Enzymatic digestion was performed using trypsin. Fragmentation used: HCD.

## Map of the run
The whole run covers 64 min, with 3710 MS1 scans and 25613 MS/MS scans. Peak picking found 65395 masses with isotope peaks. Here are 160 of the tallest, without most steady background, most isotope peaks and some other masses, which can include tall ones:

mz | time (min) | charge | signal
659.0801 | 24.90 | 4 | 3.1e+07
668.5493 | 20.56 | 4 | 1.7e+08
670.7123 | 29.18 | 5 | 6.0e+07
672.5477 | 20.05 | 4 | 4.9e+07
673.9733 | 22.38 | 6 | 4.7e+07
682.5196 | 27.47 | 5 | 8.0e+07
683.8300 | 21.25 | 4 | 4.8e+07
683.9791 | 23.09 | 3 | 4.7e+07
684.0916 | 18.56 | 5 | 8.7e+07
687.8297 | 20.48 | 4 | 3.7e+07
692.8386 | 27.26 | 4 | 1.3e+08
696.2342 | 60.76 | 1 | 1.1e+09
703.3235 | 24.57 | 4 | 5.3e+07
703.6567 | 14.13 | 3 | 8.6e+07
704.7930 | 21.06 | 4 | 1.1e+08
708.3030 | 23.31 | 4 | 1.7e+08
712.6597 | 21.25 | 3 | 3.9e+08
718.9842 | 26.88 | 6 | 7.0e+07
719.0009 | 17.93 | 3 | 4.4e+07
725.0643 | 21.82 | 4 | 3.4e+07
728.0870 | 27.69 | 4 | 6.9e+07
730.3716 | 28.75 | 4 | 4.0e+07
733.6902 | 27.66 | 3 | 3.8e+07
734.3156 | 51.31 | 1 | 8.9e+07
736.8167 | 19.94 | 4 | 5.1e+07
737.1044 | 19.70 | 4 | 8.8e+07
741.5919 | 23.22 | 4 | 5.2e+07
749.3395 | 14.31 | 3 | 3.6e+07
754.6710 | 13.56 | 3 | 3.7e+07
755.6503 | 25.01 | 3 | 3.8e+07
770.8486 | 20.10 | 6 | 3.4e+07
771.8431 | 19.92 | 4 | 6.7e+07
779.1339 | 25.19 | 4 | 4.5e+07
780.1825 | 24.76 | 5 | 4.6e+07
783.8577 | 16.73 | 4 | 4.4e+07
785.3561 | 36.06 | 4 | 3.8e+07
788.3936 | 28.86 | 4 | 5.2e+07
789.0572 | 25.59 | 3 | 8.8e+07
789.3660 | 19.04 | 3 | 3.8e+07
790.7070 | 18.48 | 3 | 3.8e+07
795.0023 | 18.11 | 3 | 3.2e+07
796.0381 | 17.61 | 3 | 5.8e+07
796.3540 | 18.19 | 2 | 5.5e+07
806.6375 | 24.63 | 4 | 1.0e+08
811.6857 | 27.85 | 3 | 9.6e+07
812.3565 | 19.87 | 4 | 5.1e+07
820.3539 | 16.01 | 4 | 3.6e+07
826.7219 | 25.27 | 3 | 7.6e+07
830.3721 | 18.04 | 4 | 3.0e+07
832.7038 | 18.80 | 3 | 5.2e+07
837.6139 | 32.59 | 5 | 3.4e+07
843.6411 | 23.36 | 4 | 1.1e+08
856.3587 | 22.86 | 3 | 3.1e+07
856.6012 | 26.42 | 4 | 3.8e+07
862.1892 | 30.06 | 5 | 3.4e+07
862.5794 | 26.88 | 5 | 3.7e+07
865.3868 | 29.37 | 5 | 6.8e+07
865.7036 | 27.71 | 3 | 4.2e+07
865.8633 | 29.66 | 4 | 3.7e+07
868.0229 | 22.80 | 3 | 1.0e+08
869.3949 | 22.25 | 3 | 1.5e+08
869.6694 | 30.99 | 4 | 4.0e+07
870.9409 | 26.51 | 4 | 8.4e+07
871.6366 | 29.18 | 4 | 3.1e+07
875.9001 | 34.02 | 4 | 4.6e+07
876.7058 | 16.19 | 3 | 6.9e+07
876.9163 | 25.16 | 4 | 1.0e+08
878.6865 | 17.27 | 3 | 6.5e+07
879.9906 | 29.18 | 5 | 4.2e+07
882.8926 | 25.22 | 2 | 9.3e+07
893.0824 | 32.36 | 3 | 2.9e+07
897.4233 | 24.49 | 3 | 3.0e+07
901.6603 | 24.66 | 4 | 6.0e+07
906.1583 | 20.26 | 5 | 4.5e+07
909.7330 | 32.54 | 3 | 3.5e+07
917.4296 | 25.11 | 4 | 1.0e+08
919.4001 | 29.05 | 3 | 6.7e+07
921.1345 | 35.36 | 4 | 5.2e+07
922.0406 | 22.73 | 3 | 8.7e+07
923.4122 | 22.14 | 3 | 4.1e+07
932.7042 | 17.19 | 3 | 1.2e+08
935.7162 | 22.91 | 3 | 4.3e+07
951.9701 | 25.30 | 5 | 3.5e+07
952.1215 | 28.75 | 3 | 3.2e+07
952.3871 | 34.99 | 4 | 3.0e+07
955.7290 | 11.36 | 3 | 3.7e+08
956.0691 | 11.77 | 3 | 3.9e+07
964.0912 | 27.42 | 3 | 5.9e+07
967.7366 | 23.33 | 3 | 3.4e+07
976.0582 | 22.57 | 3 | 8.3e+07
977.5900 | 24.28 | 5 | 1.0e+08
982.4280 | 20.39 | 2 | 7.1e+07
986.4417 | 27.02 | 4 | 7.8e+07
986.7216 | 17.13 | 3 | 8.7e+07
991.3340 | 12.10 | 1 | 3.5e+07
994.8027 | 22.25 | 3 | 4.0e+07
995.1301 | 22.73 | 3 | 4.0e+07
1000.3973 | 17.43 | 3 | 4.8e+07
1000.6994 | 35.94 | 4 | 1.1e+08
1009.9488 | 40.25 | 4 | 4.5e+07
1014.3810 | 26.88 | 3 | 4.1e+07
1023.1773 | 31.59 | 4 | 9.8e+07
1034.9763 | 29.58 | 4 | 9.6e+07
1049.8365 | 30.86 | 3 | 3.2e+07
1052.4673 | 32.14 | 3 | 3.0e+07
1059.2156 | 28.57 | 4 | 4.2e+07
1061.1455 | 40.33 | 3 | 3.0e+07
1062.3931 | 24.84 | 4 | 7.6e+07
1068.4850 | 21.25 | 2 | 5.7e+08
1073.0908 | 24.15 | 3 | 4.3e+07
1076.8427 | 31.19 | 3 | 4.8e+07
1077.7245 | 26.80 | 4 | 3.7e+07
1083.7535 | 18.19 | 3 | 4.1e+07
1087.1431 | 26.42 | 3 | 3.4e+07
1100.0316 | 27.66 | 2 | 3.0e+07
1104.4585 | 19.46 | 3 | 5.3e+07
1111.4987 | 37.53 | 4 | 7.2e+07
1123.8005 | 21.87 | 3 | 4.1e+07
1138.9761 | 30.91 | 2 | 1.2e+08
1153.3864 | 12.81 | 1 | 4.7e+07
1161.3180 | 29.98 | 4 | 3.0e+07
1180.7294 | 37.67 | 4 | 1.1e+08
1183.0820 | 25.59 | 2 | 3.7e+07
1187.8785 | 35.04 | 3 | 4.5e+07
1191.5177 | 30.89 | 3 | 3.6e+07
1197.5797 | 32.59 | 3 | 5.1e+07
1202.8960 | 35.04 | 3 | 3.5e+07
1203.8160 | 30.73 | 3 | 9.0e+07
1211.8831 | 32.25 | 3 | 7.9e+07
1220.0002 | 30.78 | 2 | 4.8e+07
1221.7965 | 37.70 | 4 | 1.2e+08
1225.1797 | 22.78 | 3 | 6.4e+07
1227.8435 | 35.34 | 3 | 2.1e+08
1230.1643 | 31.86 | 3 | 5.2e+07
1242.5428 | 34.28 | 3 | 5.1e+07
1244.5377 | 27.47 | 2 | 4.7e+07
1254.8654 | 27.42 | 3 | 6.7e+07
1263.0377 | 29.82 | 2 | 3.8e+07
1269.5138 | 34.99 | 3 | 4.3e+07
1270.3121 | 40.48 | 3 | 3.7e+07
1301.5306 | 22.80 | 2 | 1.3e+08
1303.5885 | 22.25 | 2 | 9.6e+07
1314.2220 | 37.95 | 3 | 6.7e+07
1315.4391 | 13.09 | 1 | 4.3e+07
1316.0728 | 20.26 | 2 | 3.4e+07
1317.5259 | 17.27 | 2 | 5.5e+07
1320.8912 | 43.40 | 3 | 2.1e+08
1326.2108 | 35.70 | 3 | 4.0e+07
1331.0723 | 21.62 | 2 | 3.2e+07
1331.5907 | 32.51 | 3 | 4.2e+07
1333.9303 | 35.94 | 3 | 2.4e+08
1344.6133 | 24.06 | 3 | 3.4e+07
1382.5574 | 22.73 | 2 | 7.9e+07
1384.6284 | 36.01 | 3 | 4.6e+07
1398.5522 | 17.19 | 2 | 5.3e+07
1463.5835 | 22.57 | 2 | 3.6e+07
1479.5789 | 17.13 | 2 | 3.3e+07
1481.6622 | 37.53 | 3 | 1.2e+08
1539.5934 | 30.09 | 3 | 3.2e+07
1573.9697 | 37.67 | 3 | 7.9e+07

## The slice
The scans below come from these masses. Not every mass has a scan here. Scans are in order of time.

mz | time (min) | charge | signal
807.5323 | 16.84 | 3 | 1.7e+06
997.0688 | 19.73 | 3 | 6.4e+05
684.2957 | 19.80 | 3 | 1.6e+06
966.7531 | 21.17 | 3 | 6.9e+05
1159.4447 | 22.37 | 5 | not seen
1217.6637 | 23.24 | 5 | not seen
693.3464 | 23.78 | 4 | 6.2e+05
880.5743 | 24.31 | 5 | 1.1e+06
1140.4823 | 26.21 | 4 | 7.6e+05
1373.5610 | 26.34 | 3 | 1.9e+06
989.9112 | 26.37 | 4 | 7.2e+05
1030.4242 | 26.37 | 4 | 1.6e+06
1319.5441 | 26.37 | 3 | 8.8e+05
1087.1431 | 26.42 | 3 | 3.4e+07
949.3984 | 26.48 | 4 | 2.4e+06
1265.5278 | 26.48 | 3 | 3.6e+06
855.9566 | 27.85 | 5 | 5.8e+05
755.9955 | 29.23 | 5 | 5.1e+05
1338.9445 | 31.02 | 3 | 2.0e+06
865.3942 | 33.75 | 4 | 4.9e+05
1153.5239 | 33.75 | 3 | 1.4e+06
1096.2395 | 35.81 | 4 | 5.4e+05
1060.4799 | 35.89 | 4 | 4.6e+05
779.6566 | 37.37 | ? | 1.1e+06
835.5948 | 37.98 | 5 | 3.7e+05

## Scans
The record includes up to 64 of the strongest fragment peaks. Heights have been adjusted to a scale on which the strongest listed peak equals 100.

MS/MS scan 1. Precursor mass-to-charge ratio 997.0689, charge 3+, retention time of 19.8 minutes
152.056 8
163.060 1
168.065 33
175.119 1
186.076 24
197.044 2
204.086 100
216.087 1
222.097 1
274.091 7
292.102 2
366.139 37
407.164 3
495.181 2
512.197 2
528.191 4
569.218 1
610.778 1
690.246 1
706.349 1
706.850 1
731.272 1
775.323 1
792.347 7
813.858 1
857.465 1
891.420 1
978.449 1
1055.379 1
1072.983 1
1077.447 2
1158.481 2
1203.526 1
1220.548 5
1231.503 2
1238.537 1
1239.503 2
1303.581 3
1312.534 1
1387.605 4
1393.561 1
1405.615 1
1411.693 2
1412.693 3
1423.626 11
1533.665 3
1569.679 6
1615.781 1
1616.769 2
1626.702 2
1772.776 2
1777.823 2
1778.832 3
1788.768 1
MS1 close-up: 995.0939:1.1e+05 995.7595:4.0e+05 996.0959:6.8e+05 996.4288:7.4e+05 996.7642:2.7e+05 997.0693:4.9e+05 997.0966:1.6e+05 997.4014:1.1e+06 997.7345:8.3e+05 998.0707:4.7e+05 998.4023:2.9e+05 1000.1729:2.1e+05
Peak annotations: 168.07 = HexNAc-2H2O | 175.12 = y1 | 186.08 = HexNAc-H2O | 204.09 = HexNAc | 366.14 = HexHexNAc | 495.18 = y3 | 512.20 = HexHexNAcFuc | 528.19 = Hex2HexNAc | 610.78 = Y0^2 | 775.32 = y6-NH3 | 792.35 = y6 | 813.86 = Y2^2 | 891.42 = y7 | 978.45 = y8 | 1220.55 = Y0 | 1423.63 = Y1 | 1569.68 = Y1+Fuc | 1626.70 = Y2 | 1772.78 = Y2+Fuc | 1788.77 = Y3
ID: NQSVPLSC[Carbamidomethyl]C[Carbamidomethyl]R with an N-glycan of about 1769 Da, composition not settled - very likely, 90%

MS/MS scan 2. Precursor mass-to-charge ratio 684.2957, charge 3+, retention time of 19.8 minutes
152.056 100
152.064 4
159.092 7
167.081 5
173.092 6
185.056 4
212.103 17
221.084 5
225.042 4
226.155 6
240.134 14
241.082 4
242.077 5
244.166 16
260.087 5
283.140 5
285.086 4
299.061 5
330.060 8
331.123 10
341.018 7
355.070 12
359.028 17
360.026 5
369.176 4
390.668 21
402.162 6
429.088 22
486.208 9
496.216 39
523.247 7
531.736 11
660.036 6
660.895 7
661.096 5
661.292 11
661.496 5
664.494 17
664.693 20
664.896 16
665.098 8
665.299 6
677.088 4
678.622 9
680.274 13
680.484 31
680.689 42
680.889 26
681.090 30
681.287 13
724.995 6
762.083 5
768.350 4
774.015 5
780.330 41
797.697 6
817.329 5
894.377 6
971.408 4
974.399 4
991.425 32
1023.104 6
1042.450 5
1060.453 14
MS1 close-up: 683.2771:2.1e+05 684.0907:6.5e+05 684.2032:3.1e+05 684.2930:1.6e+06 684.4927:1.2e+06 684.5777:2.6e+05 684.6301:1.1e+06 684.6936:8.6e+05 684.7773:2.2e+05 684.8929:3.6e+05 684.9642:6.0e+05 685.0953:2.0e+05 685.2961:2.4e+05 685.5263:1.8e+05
Peak annotations: 185.06 = b2-H2O | 240.13 = int. AAP | 242.08 = b3-H2O | 260.09 = b3 | 283.14 = int. APN | 331.12 = b4 | 390.67 = y7^2 | 402.16 = b5 | 496.22 = y9^2 | 523.25 = y5 | 531.74 = y10^2 | 678.62 = parent-NH3^3 | 780.33 = y7 | 817.33 = b9 | 894.38 = y8 | 971.41 = b11-H2O | 974.40 = y9-NH3 | 991.43 = y9 | 1042.45 = b12-H2O | 1060.45 = b12
ID: DSGAASEQATAAPNPC[Carbamidomethyl]SSSSR - very likely, 90%

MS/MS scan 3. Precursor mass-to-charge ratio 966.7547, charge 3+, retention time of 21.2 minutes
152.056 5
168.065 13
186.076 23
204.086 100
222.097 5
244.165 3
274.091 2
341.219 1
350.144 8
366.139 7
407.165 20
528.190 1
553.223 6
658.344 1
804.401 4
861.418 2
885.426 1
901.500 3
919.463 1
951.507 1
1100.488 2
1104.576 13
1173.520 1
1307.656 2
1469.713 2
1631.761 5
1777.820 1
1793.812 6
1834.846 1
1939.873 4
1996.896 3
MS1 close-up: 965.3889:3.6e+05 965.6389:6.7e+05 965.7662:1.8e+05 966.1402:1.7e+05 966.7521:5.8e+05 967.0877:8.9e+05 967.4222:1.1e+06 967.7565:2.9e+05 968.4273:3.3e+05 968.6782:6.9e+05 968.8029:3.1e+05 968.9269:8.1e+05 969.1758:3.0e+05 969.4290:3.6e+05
Peak annotations: 168.07 = HexNAc-2H2O | 186.08 = HexNAc-H2O | 204.09 = HexNAc | 244.17 = y2 | 341.22 = b3 | 366.14 = HexHexNAc | 528.19 = Hex2HexNAc | 658.34 = b6 | 901.50 = Y0 | 1104.58 = Y1 | 1307.66 = Y2 | 1469.71 = Y3 | 1631.76 = Y4 | 1793.81 = Y5
ID: LNLTTDPK plus an N-glycan near 1997 Da; its composition is open - very likely, 90%

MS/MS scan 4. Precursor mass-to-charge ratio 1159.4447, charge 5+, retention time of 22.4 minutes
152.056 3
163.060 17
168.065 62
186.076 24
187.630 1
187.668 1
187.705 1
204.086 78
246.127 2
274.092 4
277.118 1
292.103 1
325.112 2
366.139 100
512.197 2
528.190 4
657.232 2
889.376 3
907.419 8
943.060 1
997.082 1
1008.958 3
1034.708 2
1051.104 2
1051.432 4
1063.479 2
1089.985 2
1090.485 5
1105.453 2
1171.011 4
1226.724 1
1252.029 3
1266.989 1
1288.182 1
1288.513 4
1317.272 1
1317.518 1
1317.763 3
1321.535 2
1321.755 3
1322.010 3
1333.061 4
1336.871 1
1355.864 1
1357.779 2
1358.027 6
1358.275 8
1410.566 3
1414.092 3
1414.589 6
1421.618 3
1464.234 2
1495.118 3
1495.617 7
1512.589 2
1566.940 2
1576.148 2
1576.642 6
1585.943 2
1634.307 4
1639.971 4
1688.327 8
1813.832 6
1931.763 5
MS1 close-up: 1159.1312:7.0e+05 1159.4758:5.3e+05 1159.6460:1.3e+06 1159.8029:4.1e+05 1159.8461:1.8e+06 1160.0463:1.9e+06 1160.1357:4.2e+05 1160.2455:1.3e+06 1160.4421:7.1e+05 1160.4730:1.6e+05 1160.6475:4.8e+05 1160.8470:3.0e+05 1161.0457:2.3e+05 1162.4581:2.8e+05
Peak annotations: none
ID: no peptide assigned

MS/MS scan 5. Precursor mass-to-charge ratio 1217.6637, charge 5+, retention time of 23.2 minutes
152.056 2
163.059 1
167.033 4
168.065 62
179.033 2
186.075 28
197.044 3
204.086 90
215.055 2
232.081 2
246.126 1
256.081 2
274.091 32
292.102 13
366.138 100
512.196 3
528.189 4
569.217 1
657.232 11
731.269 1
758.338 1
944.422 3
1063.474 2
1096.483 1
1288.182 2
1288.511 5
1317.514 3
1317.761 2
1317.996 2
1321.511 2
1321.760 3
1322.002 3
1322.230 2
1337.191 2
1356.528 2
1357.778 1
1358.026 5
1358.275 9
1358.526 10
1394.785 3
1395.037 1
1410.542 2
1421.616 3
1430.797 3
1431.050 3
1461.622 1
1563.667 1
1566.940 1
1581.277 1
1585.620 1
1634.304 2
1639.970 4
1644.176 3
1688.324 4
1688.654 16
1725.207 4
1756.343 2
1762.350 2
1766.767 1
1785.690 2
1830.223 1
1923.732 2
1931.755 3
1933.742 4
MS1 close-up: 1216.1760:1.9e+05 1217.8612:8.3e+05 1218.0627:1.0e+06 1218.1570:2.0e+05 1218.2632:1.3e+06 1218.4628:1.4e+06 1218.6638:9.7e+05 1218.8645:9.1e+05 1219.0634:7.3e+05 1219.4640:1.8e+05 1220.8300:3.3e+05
Peak annotations: none
ID: unknown

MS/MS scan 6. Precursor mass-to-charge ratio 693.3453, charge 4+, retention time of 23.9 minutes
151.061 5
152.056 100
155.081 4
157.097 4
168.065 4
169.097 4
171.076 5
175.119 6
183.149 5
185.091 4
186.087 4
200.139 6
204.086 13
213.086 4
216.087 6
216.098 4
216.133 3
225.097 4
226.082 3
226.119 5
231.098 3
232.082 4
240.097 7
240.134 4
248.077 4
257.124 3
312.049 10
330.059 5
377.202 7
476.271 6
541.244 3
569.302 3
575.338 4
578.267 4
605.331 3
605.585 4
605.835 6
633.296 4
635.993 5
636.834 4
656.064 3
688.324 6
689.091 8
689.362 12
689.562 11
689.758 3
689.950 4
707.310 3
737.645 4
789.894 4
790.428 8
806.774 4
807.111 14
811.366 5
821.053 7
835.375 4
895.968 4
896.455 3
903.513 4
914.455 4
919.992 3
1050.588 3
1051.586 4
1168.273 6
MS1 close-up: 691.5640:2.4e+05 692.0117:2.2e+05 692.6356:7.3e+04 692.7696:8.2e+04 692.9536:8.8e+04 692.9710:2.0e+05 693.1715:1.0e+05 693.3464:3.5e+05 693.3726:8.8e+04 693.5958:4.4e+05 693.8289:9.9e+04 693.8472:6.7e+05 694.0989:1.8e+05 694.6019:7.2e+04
Peak annotations: 157.10 = a2 | 185.09 = b2 | 377.20 = y3 | 476.27 = y4 | 541.24 = b14^3 | 575.34 = y5 | 578.27 = b6 | 689.09 = parent-NH3^4 | 707.31 = b7 | 790.43 = y7 | 811.37 = b14^2 | 835.38 = b8 | 895.97 = y15-NH3^2 | 903.51 = y8 | 1050.59 = y9 | 1051.59 = y9+i
ID: PSHQGAEQQQQQHHVFISQVVTEK - very likely, 90%

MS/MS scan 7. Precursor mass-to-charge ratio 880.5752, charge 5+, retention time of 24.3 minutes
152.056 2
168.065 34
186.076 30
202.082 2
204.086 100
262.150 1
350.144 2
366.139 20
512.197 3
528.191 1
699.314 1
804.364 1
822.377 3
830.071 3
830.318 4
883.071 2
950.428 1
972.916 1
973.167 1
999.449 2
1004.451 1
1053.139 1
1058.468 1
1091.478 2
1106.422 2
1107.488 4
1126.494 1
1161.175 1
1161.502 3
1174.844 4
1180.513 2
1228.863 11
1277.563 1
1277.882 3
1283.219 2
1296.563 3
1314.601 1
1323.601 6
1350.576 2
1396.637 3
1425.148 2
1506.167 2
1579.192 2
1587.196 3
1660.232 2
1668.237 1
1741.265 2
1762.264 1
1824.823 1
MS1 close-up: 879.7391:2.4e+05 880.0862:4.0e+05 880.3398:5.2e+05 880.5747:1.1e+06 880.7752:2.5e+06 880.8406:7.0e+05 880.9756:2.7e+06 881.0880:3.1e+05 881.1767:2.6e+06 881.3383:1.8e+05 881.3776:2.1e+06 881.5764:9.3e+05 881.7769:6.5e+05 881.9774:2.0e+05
Peak annotations: none
ID: not identified

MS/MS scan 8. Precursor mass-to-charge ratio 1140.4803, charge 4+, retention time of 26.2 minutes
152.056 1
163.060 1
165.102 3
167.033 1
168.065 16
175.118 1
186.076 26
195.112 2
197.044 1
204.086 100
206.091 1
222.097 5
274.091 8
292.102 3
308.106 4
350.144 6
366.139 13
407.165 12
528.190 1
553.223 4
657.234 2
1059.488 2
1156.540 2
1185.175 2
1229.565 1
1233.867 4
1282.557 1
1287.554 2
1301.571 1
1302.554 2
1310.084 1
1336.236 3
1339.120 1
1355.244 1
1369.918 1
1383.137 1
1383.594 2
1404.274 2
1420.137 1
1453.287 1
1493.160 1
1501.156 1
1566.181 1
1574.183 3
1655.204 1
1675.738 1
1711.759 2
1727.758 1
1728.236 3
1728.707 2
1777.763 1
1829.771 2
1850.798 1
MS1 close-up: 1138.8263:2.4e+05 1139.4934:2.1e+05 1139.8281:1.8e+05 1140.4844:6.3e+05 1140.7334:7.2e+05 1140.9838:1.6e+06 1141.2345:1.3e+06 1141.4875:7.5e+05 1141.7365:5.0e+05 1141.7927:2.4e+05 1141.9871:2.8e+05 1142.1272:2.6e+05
Peak annotations: none
ID: no confident match

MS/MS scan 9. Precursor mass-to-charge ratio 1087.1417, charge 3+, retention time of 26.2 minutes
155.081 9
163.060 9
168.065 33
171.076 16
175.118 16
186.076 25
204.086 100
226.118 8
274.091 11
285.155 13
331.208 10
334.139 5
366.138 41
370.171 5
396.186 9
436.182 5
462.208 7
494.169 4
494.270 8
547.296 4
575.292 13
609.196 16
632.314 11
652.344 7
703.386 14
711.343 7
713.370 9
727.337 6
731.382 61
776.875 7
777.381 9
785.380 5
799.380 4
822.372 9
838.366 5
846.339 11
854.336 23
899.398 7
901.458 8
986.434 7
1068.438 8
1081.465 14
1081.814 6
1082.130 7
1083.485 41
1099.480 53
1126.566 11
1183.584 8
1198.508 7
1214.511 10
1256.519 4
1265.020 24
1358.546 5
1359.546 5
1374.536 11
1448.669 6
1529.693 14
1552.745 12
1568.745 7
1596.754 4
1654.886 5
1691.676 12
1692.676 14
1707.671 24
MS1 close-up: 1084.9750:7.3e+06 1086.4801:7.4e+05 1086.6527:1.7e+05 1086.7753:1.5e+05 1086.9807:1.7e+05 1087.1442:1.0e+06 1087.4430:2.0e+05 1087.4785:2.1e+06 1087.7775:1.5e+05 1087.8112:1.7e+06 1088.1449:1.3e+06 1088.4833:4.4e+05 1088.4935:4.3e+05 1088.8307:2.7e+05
Peak annotations: 155.08 = b2 | 171.08 = int. P[Oxidation]G | 175.12 = y1 | 226.12 = int. PQ | 331.21 = y3 | 334.14 = int. P[Oxidation]GY | 370.17 = int. QGPS | 396.19 = int. P[Oxidation]GPQ | 462.21 = b5 | 494.17 = int. P[Oxidation]GYC[Carbamidomethyl] | 494.27 = y4 | 547.30 = a6 | 575.29 = b6 | 609.20 = int. P[Oxidation]GYC[Carbamidomethyl]D | 632.31 = b7 | 652.34 = y6 | 703.39 = a8 | 713.37 = b8-H2O | 731.38 = b8 | 776.88 = b17^2 | 777.38 = b17^2+i | 854.34 = y15^2 | 899.40 = y8 | 901.46 = b10 | 986.43 = y9 | 1081.47 = parent-NH3^3 | 1099.48 = y10 | 1126.57 = b12 | 1183.58 = b13 | 1214.51 = y11 | 1256.52 = y24-NH3^2 | 1265.02 = y24^2 | 1374.54 = y12 | 1552.75 = b17 | 1707.67 = y15
ID: GPP[Oxidation]GHLGVP[Oxidation]GPQGPSGQP[Oxidation]GYC[Carbamidomethyl]DP[Oxidation]SSC[Carbamidomethyl]SAYGVR - likely, 65% / GP[Oxidation]PGHLGVP[Oxidation]GPQGPSGQP[Oxidation]GYC[Carbamidomethyl]DP[Oxidation]SSC[Carbamidomethyl]SAYGVR - long shot, 10% / none of these - long shot, 25%

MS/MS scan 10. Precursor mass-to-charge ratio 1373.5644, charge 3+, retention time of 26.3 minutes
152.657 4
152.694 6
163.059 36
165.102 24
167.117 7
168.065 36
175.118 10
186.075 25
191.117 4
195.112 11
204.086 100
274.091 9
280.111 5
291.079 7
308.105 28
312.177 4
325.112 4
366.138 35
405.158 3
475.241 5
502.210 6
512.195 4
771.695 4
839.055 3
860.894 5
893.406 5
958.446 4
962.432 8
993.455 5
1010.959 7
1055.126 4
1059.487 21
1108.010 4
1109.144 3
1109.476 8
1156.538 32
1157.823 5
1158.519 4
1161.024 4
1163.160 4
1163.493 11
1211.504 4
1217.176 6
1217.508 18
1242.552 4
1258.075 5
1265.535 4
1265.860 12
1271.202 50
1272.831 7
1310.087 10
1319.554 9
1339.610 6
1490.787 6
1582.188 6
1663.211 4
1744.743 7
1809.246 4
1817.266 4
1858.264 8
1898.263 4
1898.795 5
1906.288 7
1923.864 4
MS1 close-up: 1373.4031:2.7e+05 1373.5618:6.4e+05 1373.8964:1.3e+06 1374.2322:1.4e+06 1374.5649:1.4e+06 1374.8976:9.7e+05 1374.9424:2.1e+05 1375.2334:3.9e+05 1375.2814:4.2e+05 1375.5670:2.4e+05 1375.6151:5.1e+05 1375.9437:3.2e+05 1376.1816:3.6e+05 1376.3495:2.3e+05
Peak annotations: none
ID: no reliable match

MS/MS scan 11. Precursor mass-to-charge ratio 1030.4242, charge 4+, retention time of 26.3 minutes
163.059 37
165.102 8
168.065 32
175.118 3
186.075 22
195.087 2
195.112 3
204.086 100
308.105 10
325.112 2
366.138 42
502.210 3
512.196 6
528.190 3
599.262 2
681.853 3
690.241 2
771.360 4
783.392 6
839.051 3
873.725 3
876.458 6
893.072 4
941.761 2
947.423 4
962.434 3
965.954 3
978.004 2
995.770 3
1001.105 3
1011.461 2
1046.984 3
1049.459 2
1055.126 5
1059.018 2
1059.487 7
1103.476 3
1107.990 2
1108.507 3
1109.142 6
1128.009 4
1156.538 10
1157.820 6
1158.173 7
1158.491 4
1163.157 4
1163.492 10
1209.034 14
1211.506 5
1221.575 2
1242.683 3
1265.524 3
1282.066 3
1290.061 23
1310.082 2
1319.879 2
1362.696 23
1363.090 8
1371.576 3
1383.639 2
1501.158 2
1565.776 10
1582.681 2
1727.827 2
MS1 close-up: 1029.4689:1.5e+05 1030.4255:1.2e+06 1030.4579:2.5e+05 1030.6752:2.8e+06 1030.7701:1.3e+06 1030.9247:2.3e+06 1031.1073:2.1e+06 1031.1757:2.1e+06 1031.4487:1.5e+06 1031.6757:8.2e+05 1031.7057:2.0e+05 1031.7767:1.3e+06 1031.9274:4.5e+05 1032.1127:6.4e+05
Peak annotations: 168.07 = HexNAc-2H2O | 175.12 = y1 | 186.08 = HexNAc-H2O | 195.11 = int. PP | 204.09 = HexNAc | 308.11 = b2 | 366.14 = HexHexNAc | 502.21 = b4 | 528.19 = Hex2HexNAc | 599.26 = b5 | 873.73 = Y1^3 | 1049.46 = Y4^3 | 1103.48 = Y5^3 | 1310.08 = Y1^2
ID: FC[Carbamidomethyl]PPPPPPYQNQSTC[Carbamidomethyl]AVYHR carrying about 1703 Da of N-glycan of unsettled composition - very likely, 90%

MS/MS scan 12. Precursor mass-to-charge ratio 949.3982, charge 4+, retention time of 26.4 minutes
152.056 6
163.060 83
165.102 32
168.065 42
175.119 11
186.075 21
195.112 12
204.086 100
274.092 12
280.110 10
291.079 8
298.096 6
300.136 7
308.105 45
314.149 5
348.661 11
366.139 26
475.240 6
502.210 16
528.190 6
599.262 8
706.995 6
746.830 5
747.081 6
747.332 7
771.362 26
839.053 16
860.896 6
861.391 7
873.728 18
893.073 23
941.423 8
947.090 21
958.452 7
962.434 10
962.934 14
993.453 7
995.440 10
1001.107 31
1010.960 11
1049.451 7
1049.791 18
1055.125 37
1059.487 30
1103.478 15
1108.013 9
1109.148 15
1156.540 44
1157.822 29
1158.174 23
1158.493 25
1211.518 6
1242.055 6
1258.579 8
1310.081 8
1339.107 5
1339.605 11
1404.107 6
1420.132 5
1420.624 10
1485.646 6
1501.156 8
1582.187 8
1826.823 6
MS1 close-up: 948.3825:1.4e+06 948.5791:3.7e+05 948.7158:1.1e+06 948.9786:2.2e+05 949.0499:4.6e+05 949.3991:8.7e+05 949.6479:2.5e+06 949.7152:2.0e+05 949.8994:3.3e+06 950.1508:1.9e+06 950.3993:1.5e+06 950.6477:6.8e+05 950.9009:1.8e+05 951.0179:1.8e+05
Peak annotations: 168.07 = HexNAc-2H2O | 175.12 = y1 | 186.08 = HexNAc-H2O | 204.09 = HexNAc | 280.11 = a2 | 308.11 = b2 | 366.14 = HexHexNAc | 475.24 = y3 | 502.21 = b4 | 528.19 = Hex2HexNAc | 599.26 = b5 | 746.83 = Y3^4 | 747.08 = Y3^4+i | 747.33 = Y3^4+2i | 860.90 = y14^2 | 861.39 = y14^2+i | 873.73 = Y1^3 | 941.42 = Y2^3 | 993.45 = y8 | 995.44 = Y3^3 | 1049.45 = Y4^3 | 1049.79 = Y4^3+i | 1103.48 = Y5^3 | 1310.08 = Y1^2
ID: FC[Carbamidomethyl]PPPPPPYQNQSTC[Carbamidomethyl]AVYHR with an N-glycan of about 1378 Da, composition not settled - very likely, 90%

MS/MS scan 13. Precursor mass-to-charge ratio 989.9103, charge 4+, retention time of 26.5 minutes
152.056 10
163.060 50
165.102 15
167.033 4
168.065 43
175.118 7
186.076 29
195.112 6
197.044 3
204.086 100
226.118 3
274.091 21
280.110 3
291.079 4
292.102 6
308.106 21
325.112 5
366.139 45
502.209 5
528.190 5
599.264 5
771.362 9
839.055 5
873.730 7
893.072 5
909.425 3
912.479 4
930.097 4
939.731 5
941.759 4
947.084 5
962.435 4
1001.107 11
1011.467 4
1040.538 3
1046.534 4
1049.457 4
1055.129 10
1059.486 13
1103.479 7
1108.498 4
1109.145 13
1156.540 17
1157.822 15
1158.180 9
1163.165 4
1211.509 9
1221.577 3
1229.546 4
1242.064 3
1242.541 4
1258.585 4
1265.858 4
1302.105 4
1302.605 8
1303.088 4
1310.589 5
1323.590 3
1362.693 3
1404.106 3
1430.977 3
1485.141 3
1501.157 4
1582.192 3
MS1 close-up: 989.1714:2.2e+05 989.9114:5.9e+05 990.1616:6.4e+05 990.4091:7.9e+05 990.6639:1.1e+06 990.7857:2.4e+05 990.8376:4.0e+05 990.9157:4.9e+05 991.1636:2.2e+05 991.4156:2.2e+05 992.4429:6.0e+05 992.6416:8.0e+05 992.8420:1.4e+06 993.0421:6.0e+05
Peak annotations: 168.07 = HexNAc-2H2O | 175.12 = y1 | 186.08 = HexNAc-H2O | 195.11 = int. PP | 204.09 = HexNAc | 280.11 = a2 | 308.11 = b2 | 366.14 = HexHexNAc | 502.21 = b4 | 528.19 = Hex2HexNAc | 599.26 = b5 | 873.73 = Y1^3 | 909.43 = y15^2 | 1049.46 = Y4^3 | 1103.48 = Y5^3
ID: FC[Carbamidomethyl]PPPPPPYQNQSTC[Carbamidomethyl]AVYHR carrying about 1541 Da of N-glycan of unsettled composition - very likely, 90%

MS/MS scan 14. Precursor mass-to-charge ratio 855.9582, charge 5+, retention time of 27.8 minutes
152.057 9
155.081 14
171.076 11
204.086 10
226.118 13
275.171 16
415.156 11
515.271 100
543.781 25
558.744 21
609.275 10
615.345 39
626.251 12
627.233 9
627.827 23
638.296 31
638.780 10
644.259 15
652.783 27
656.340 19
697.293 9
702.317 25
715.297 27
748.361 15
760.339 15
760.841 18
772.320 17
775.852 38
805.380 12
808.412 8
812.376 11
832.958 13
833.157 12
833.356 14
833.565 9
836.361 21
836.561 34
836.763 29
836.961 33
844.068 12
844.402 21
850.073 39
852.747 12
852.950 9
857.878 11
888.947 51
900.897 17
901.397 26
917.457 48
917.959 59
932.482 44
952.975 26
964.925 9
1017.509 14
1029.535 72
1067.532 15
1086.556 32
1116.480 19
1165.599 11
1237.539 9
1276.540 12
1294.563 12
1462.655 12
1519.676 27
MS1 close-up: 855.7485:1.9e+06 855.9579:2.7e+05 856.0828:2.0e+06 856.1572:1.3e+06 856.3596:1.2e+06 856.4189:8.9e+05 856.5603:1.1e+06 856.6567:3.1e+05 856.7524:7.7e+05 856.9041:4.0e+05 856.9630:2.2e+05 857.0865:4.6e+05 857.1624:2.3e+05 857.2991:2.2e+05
Peak annotations: 226.12 = b2 | 558.74 = y10^2 | 638.30 = y6 | 638.78 = b11-NH3^2 | 652.78 = y12^2 | 702.32 = y13^2 | 775.85 = y14^2 | 836.36 = parent-H3PO4^5 | 836.56 = parent-H3PO4^5+i | 836.76 = parent-H3PO4^5+2i | 836.96 = parent-H3PO4^5+3i | 900.90 = y16^2 | 901.40 = y16^2+i | 964.93 = y17^2 | 1116.48 = y10 | 1276.54 = b11-NH3
ID: QPQENTTHVEEVTEAGDS[Phospho]EGEQSYFVSTPDEHPGGHDR - long shot, 30% / QPQENTTHVEEVT[Phospho]EAGDSEGEQSYFVSTPDEHPGGHDR - long shot, 15% / QPQENT[Phospho]THVEEVTEAGDSEGEQSYFVSTPDEHPGGHDR - long shot, 5% / QPQENTT[Phospho]HVEEVTEAGDSEGEQSYFVSTPDEHPGGHDR - long shot, 5% / none of these - toss-up, 45%

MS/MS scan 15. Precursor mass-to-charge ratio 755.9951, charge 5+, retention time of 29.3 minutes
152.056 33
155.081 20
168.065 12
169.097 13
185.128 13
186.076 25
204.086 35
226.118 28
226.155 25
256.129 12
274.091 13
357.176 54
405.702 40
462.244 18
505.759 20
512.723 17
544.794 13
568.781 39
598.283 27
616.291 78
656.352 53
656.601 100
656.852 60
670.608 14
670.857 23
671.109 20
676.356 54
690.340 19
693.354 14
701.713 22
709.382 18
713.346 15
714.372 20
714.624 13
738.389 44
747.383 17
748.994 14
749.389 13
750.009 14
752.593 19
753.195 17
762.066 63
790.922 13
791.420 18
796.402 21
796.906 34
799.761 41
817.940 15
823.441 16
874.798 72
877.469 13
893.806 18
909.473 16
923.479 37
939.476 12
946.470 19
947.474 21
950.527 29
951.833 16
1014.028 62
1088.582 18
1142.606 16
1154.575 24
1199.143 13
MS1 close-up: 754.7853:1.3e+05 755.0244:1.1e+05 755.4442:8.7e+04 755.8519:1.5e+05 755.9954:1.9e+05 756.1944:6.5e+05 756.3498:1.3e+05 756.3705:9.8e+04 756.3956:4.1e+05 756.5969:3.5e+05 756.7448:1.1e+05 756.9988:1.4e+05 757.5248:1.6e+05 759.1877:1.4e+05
Peak annotations: 155.08 = int. GP | 169.10 = int. PA | 185.13 = int. AL | 226.12 = int. PGA | 256.13 = int. PAS | 357.18 = b4 | 544.79 = y9^2 | 598.28 = b7-H2O | 616.29 = b7 | 656.85 = y12-NH3^2 | 676.36 = y19^3 | 709.38 = y20^3 | 713.35 = b8 | 738.39 = y21^3 | 752.59 = parent-NH3^5 | 762.07 = y22^3 | 799.76 = y23^3 | 817.94 = y15^2 | 823.44 = y24^3 | 874.80 = y26^3 | 877.47 = y16-H2O^2 | 893.81 = y27^3 | 923.48 = b10 | 951.83 = y29^3 | 1014.03 = y19^2 | 1088.58 = y9 | 1142.61 = y22^2 | 1154.58 = b13 | 1199.14 = y23^2
ID: TPASSTAPPISSGPGALASVPASHPAHGLAPHESQLHLK - very likely, 90%

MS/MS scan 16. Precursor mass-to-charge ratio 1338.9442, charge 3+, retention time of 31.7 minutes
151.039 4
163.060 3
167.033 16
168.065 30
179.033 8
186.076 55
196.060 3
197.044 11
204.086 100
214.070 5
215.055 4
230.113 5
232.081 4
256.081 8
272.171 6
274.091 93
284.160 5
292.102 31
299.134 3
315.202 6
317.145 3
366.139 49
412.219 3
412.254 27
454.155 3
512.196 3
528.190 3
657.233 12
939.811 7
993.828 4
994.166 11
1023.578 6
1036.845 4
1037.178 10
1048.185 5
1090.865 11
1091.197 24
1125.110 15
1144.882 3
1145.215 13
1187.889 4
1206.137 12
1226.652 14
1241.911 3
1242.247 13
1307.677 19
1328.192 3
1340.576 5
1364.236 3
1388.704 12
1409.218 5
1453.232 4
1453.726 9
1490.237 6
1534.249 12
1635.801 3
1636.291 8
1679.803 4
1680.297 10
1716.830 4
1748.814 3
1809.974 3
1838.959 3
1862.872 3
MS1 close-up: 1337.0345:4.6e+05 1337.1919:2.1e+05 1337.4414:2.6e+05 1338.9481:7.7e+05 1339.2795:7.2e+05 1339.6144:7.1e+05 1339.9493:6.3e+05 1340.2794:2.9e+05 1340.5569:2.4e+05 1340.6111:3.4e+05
Peak annotations: none
ID: no reliable match

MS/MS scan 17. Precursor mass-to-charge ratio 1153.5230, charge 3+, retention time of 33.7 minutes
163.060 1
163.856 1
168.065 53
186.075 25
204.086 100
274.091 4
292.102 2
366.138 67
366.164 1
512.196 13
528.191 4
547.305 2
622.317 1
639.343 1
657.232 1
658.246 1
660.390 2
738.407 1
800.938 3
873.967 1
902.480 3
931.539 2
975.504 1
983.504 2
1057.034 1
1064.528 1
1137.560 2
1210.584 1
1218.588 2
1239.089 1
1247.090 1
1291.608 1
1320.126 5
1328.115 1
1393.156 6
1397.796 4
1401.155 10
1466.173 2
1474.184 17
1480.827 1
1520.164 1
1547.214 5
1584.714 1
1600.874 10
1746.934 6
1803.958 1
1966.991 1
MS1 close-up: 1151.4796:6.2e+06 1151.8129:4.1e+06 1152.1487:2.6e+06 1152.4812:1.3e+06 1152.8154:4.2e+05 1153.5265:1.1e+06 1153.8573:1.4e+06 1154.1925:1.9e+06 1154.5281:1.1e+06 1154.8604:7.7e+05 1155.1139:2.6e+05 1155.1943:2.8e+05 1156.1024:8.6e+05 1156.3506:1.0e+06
Peak annotations: 168.07 = HexNAc-2H2O | 186.08 = HexNAc-H2O | 204.09 = HexNAc | 274.09 = NeuAc-H2O | 292.10 = NeuAc | 366.14 = HexHexNAc | 512.20 = HexHexNAcFuc | 528.19 = Hex2HexNAc | 547.31 = y5 | 622.32 = b7-NH3 | 639.34 = b7 | 657.23 = HexHexNAcNeuAc | 660.39 = y6 | 738.41 = b8 | 800.94 = Y1^2 | 873.97 = Y1+Fuc^2 | 902.48 = Y2^2 | 931.54 = y9 | 975.50 = Y2+Fuc^2 | 983.50 = Y3^2 | 1064.53 = Y4^2 | 1397.80 = Y0 | 1600.87 = Y1 | 1746.93 = Y1+Fuc | 1803.96 = Y2
ID: VPGN[Glycan:HexNAc4Hex5Fuc1NeuAc1]VTAVLGETLK as its M+1 isotope - very likely, 90%

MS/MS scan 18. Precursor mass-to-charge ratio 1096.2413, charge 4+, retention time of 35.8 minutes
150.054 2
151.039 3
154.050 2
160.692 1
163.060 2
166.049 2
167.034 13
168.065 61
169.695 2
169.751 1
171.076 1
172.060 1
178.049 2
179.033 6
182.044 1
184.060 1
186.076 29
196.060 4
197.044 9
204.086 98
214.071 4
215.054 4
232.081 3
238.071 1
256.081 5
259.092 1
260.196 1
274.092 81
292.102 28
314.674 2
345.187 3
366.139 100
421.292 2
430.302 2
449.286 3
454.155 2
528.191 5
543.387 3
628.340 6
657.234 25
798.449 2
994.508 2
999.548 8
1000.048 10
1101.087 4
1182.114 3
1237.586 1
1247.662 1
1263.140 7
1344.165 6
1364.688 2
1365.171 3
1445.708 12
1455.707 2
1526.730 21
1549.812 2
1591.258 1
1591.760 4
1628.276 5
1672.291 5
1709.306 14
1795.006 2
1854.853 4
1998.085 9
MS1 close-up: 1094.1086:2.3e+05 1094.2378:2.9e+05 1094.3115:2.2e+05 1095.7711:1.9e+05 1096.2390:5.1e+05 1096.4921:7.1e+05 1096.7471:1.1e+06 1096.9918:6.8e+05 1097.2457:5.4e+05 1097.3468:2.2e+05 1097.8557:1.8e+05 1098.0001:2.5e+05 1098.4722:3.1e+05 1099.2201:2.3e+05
Peak annotations: 168.07 = HexNAc-2H2O | 186.08 = HexNAc-H2O | 204.09 = HexNAc | 260.20 = y2 | 274.09 = NeuAc-H2O | 292.10 = NeuAc | 366.14 = HexHexNAc | 421.29 = a4 | 430.30 = y4 | 449.29 = b4 | 528.19 = Hex2HexNAc | 543.39 = y5 | 657.23 = HexHexNAcNeuAc | 999.55 = Y1^2 | 1000.05 = Y1^2+i | 1101.09 = Y2^2 | 1182.11 = Y3^2 | 1263.14 = Y4^2 | 1344.17 = Y5^2 | 1795.01 = Y0 | 1998.09 = Y1
ID: VVLHPNYSQVDIGLIK carrying about 2587 Da of N-glycan of unsettled composition - very likely, 90%

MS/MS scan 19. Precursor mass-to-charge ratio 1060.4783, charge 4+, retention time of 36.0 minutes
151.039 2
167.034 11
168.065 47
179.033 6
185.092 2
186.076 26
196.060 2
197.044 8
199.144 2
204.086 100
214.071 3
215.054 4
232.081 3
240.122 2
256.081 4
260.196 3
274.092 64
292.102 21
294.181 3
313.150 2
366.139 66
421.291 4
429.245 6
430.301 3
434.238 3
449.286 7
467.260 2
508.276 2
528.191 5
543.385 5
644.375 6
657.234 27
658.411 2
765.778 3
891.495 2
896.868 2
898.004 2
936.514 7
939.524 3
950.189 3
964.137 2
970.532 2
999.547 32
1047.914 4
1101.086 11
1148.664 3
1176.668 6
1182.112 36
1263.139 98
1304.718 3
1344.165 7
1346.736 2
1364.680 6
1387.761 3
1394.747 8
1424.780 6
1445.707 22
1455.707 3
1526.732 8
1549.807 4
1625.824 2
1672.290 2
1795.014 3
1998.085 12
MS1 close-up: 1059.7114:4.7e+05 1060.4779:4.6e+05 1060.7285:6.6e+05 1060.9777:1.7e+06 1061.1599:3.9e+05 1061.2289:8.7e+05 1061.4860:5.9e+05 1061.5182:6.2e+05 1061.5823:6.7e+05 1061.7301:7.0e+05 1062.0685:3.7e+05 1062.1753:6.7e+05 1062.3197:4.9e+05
Peak annotations: 168.07 = HexNAc-2H2O | 186.08 = HexNAc-H2O | 199.14 = b2 | 204.09 = HexNAc | 260.20 = y2 | 366.14 = HexHexNAc | 421.29 = a4 | 430.30 = y4 | 449.29 = b4 | 528.19 = Hex2HexNAc | 543.39 = y5 | 658.41 = y6 | 898.00 = Y0^2 | 999.55 = Y1^2 | 1101.09 = Y2^2 | 1182.11 = Y3^2 | 1263.14 = Y4^2 | 1344.17 = Y5^2 | 1346.74 = y12 | 1795.01 = Y0 | 1998.09 = Y1
ID: VVLHPNYSQVDIGLIK with an N-glycan of about 2442 Da, composition not settled, taking the precursor as the M+2 isotope peak - very likely, 90%

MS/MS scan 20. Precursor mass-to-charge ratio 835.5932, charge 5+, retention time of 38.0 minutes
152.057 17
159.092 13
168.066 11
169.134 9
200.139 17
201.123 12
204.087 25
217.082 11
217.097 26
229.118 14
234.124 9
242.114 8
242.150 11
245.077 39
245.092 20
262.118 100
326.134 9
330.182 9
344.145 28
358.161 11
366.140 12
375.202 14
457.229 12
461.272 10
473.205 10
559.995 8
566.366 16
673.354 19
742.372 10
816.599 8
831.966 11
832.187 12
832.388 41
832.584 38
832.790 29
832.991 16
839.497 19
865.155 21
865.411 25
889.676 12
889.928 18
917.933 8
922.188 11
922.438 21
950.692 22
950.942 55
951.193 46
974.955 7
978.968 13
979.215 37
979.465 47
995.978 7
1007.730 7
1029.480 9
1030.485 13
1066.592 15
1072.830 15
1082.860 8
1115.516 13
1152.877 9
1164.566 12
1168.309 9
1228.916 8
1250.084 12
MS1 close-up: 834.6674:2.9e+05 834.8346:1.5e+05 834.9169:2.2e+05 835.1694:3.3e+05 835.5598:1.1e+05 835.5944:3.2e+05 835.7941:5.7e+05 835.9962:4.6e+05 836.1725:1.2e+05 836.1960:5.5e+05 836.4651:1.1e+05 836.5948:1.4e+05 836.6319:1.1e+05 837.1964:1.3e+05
Peak annotations: 159.09 = immonium W | 234.12 = a2 | 242.11 = int. GPS | 245.09 = b2-NH3 | 262.12 = b2 | 326.13 = int. DEV-H2O | 344.15 = int. DEV | 358.16 = int. IDE | 375.20 = b3 | 457.23 = int. IDEV | 461.27 = y4 | 473.21 = b4-NH3 | 673.35 = y6 | 742.37 = y7-H3PO4 | 832.19 = parent-NH3^5 | 832.39 = parent-NH3^5+i | 832.58 = parent-NH3^5+2i | 832.79 = parent-NH3^5+3i | 995.98 = y18^2 | 1029.48 = y27^3 | 1066.59 = y10-H3PO4 | 1152.88 = y30^3 | 1164.57 = y10 | 1228.92 = y32^3
ID: FNIDEVLQEWEAEHGKEETNGPSNQKPVKS[Phospho]PDNSIK - very likely, 90%

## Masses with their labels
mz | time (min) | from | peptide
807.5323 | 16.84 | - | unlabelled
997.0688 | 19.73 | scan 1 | NQSVPLSC[Carbamidomethyl]C[Carbamidomethyl]R with an N-glycan of about 1769 Da, composition not settled
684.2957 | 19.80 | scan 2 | DSGAASEQATAAPNPC[Carbamidomethyl]SSSSR
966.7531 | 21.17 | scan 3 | LNLTTDPK carrying about 1997 Da of N-glycan of unsettled composition
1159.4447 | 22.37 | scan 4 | unlabelled
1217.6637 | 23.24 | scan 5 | unlabelled
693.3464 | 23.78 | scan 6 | PSHQGAEQQQQQHHVFISQVVTEK
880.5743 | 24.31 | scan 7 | unlabelled
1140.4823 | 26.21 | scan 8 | unlabelled
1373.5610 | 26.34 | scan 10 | unlabelled
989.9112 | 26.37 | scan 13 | FC[Carbamidomethyl]PPPPPPYQNQSTC[Carbamidomethyl]AVYHR with an N-glycan of about 1541 Da, composition not settled
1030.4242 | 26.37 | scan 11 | FC[Carbamidomethyl]PPPPPPYQNQSTC[Carbamidomethyl]AVYHR plus an N-glycan near 1703 Da; its composition is open
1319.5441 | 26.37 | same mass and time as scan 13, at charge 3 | FC[Carbamidomethyl]PPPPPPYQNQSTC[Carbamidomethyl]AVYHR plus an N-glycan near 1541 Da; its composition is open
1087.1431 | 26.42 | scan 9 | GPP[Oxidation]GHLGVP[Oxidation]GPQGPSGQP[Oxidation]GYC[Carbamidomethyl]DP[Oxidation]SSC[Carbamidomethyl]SAYGVR (uncertain)
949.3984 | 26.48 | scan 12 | FC[Carbamidomethyl]PPPPPPYQNQSTC[Carbamidomethyl]AVYHR, glycosylated (about 1378 Da of glycan, composition uncertain)
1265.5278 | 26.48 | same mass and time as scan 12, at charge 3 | FC[Carbamidomethyl]PPPPPPYQNQSTC[Carbamidomethyl]AVYHR plus an N-glycan near 1378 Da; its composition is open
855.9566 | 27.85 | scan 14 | QPQENTTHVEEVTEAGDS[Phospho]EGEQSYFVSTPDEHPGGHDR (only a guess)
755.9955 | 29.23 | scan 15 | TPASSTAPPISSGPGALASVPASHPAHGLAPHESQLHLK
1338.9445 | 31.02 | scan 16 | unlabelled
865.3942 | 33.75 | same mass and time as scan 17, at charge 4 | VPGN[Glycan:HexNAc4Hex5Fuc1NeuAc1]VTAVLGETLK as its M+1 isotope
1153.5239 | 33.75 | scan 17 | VPGN[Glycan:HexNAc4Hex5Fuc1NeuAc1]VTAVLGETLK as its M+1 isotope
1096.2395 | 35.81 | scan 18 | VVLHPNYSQVDIGLIK with an N-glycan of about 2587 Da, composition not settled
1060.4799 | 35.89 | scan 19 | VVLHPNYSQVDIGLIK, glycosylated (about 2442 Da of glycan, composition uncertain), taking the precursor as the M+2 isotope peak
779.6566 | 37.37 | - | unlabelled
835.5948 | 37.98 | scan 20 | FNIDEVLQEWEAEHGKEETNGPSNQKPVKS[Phospho]PDNSIK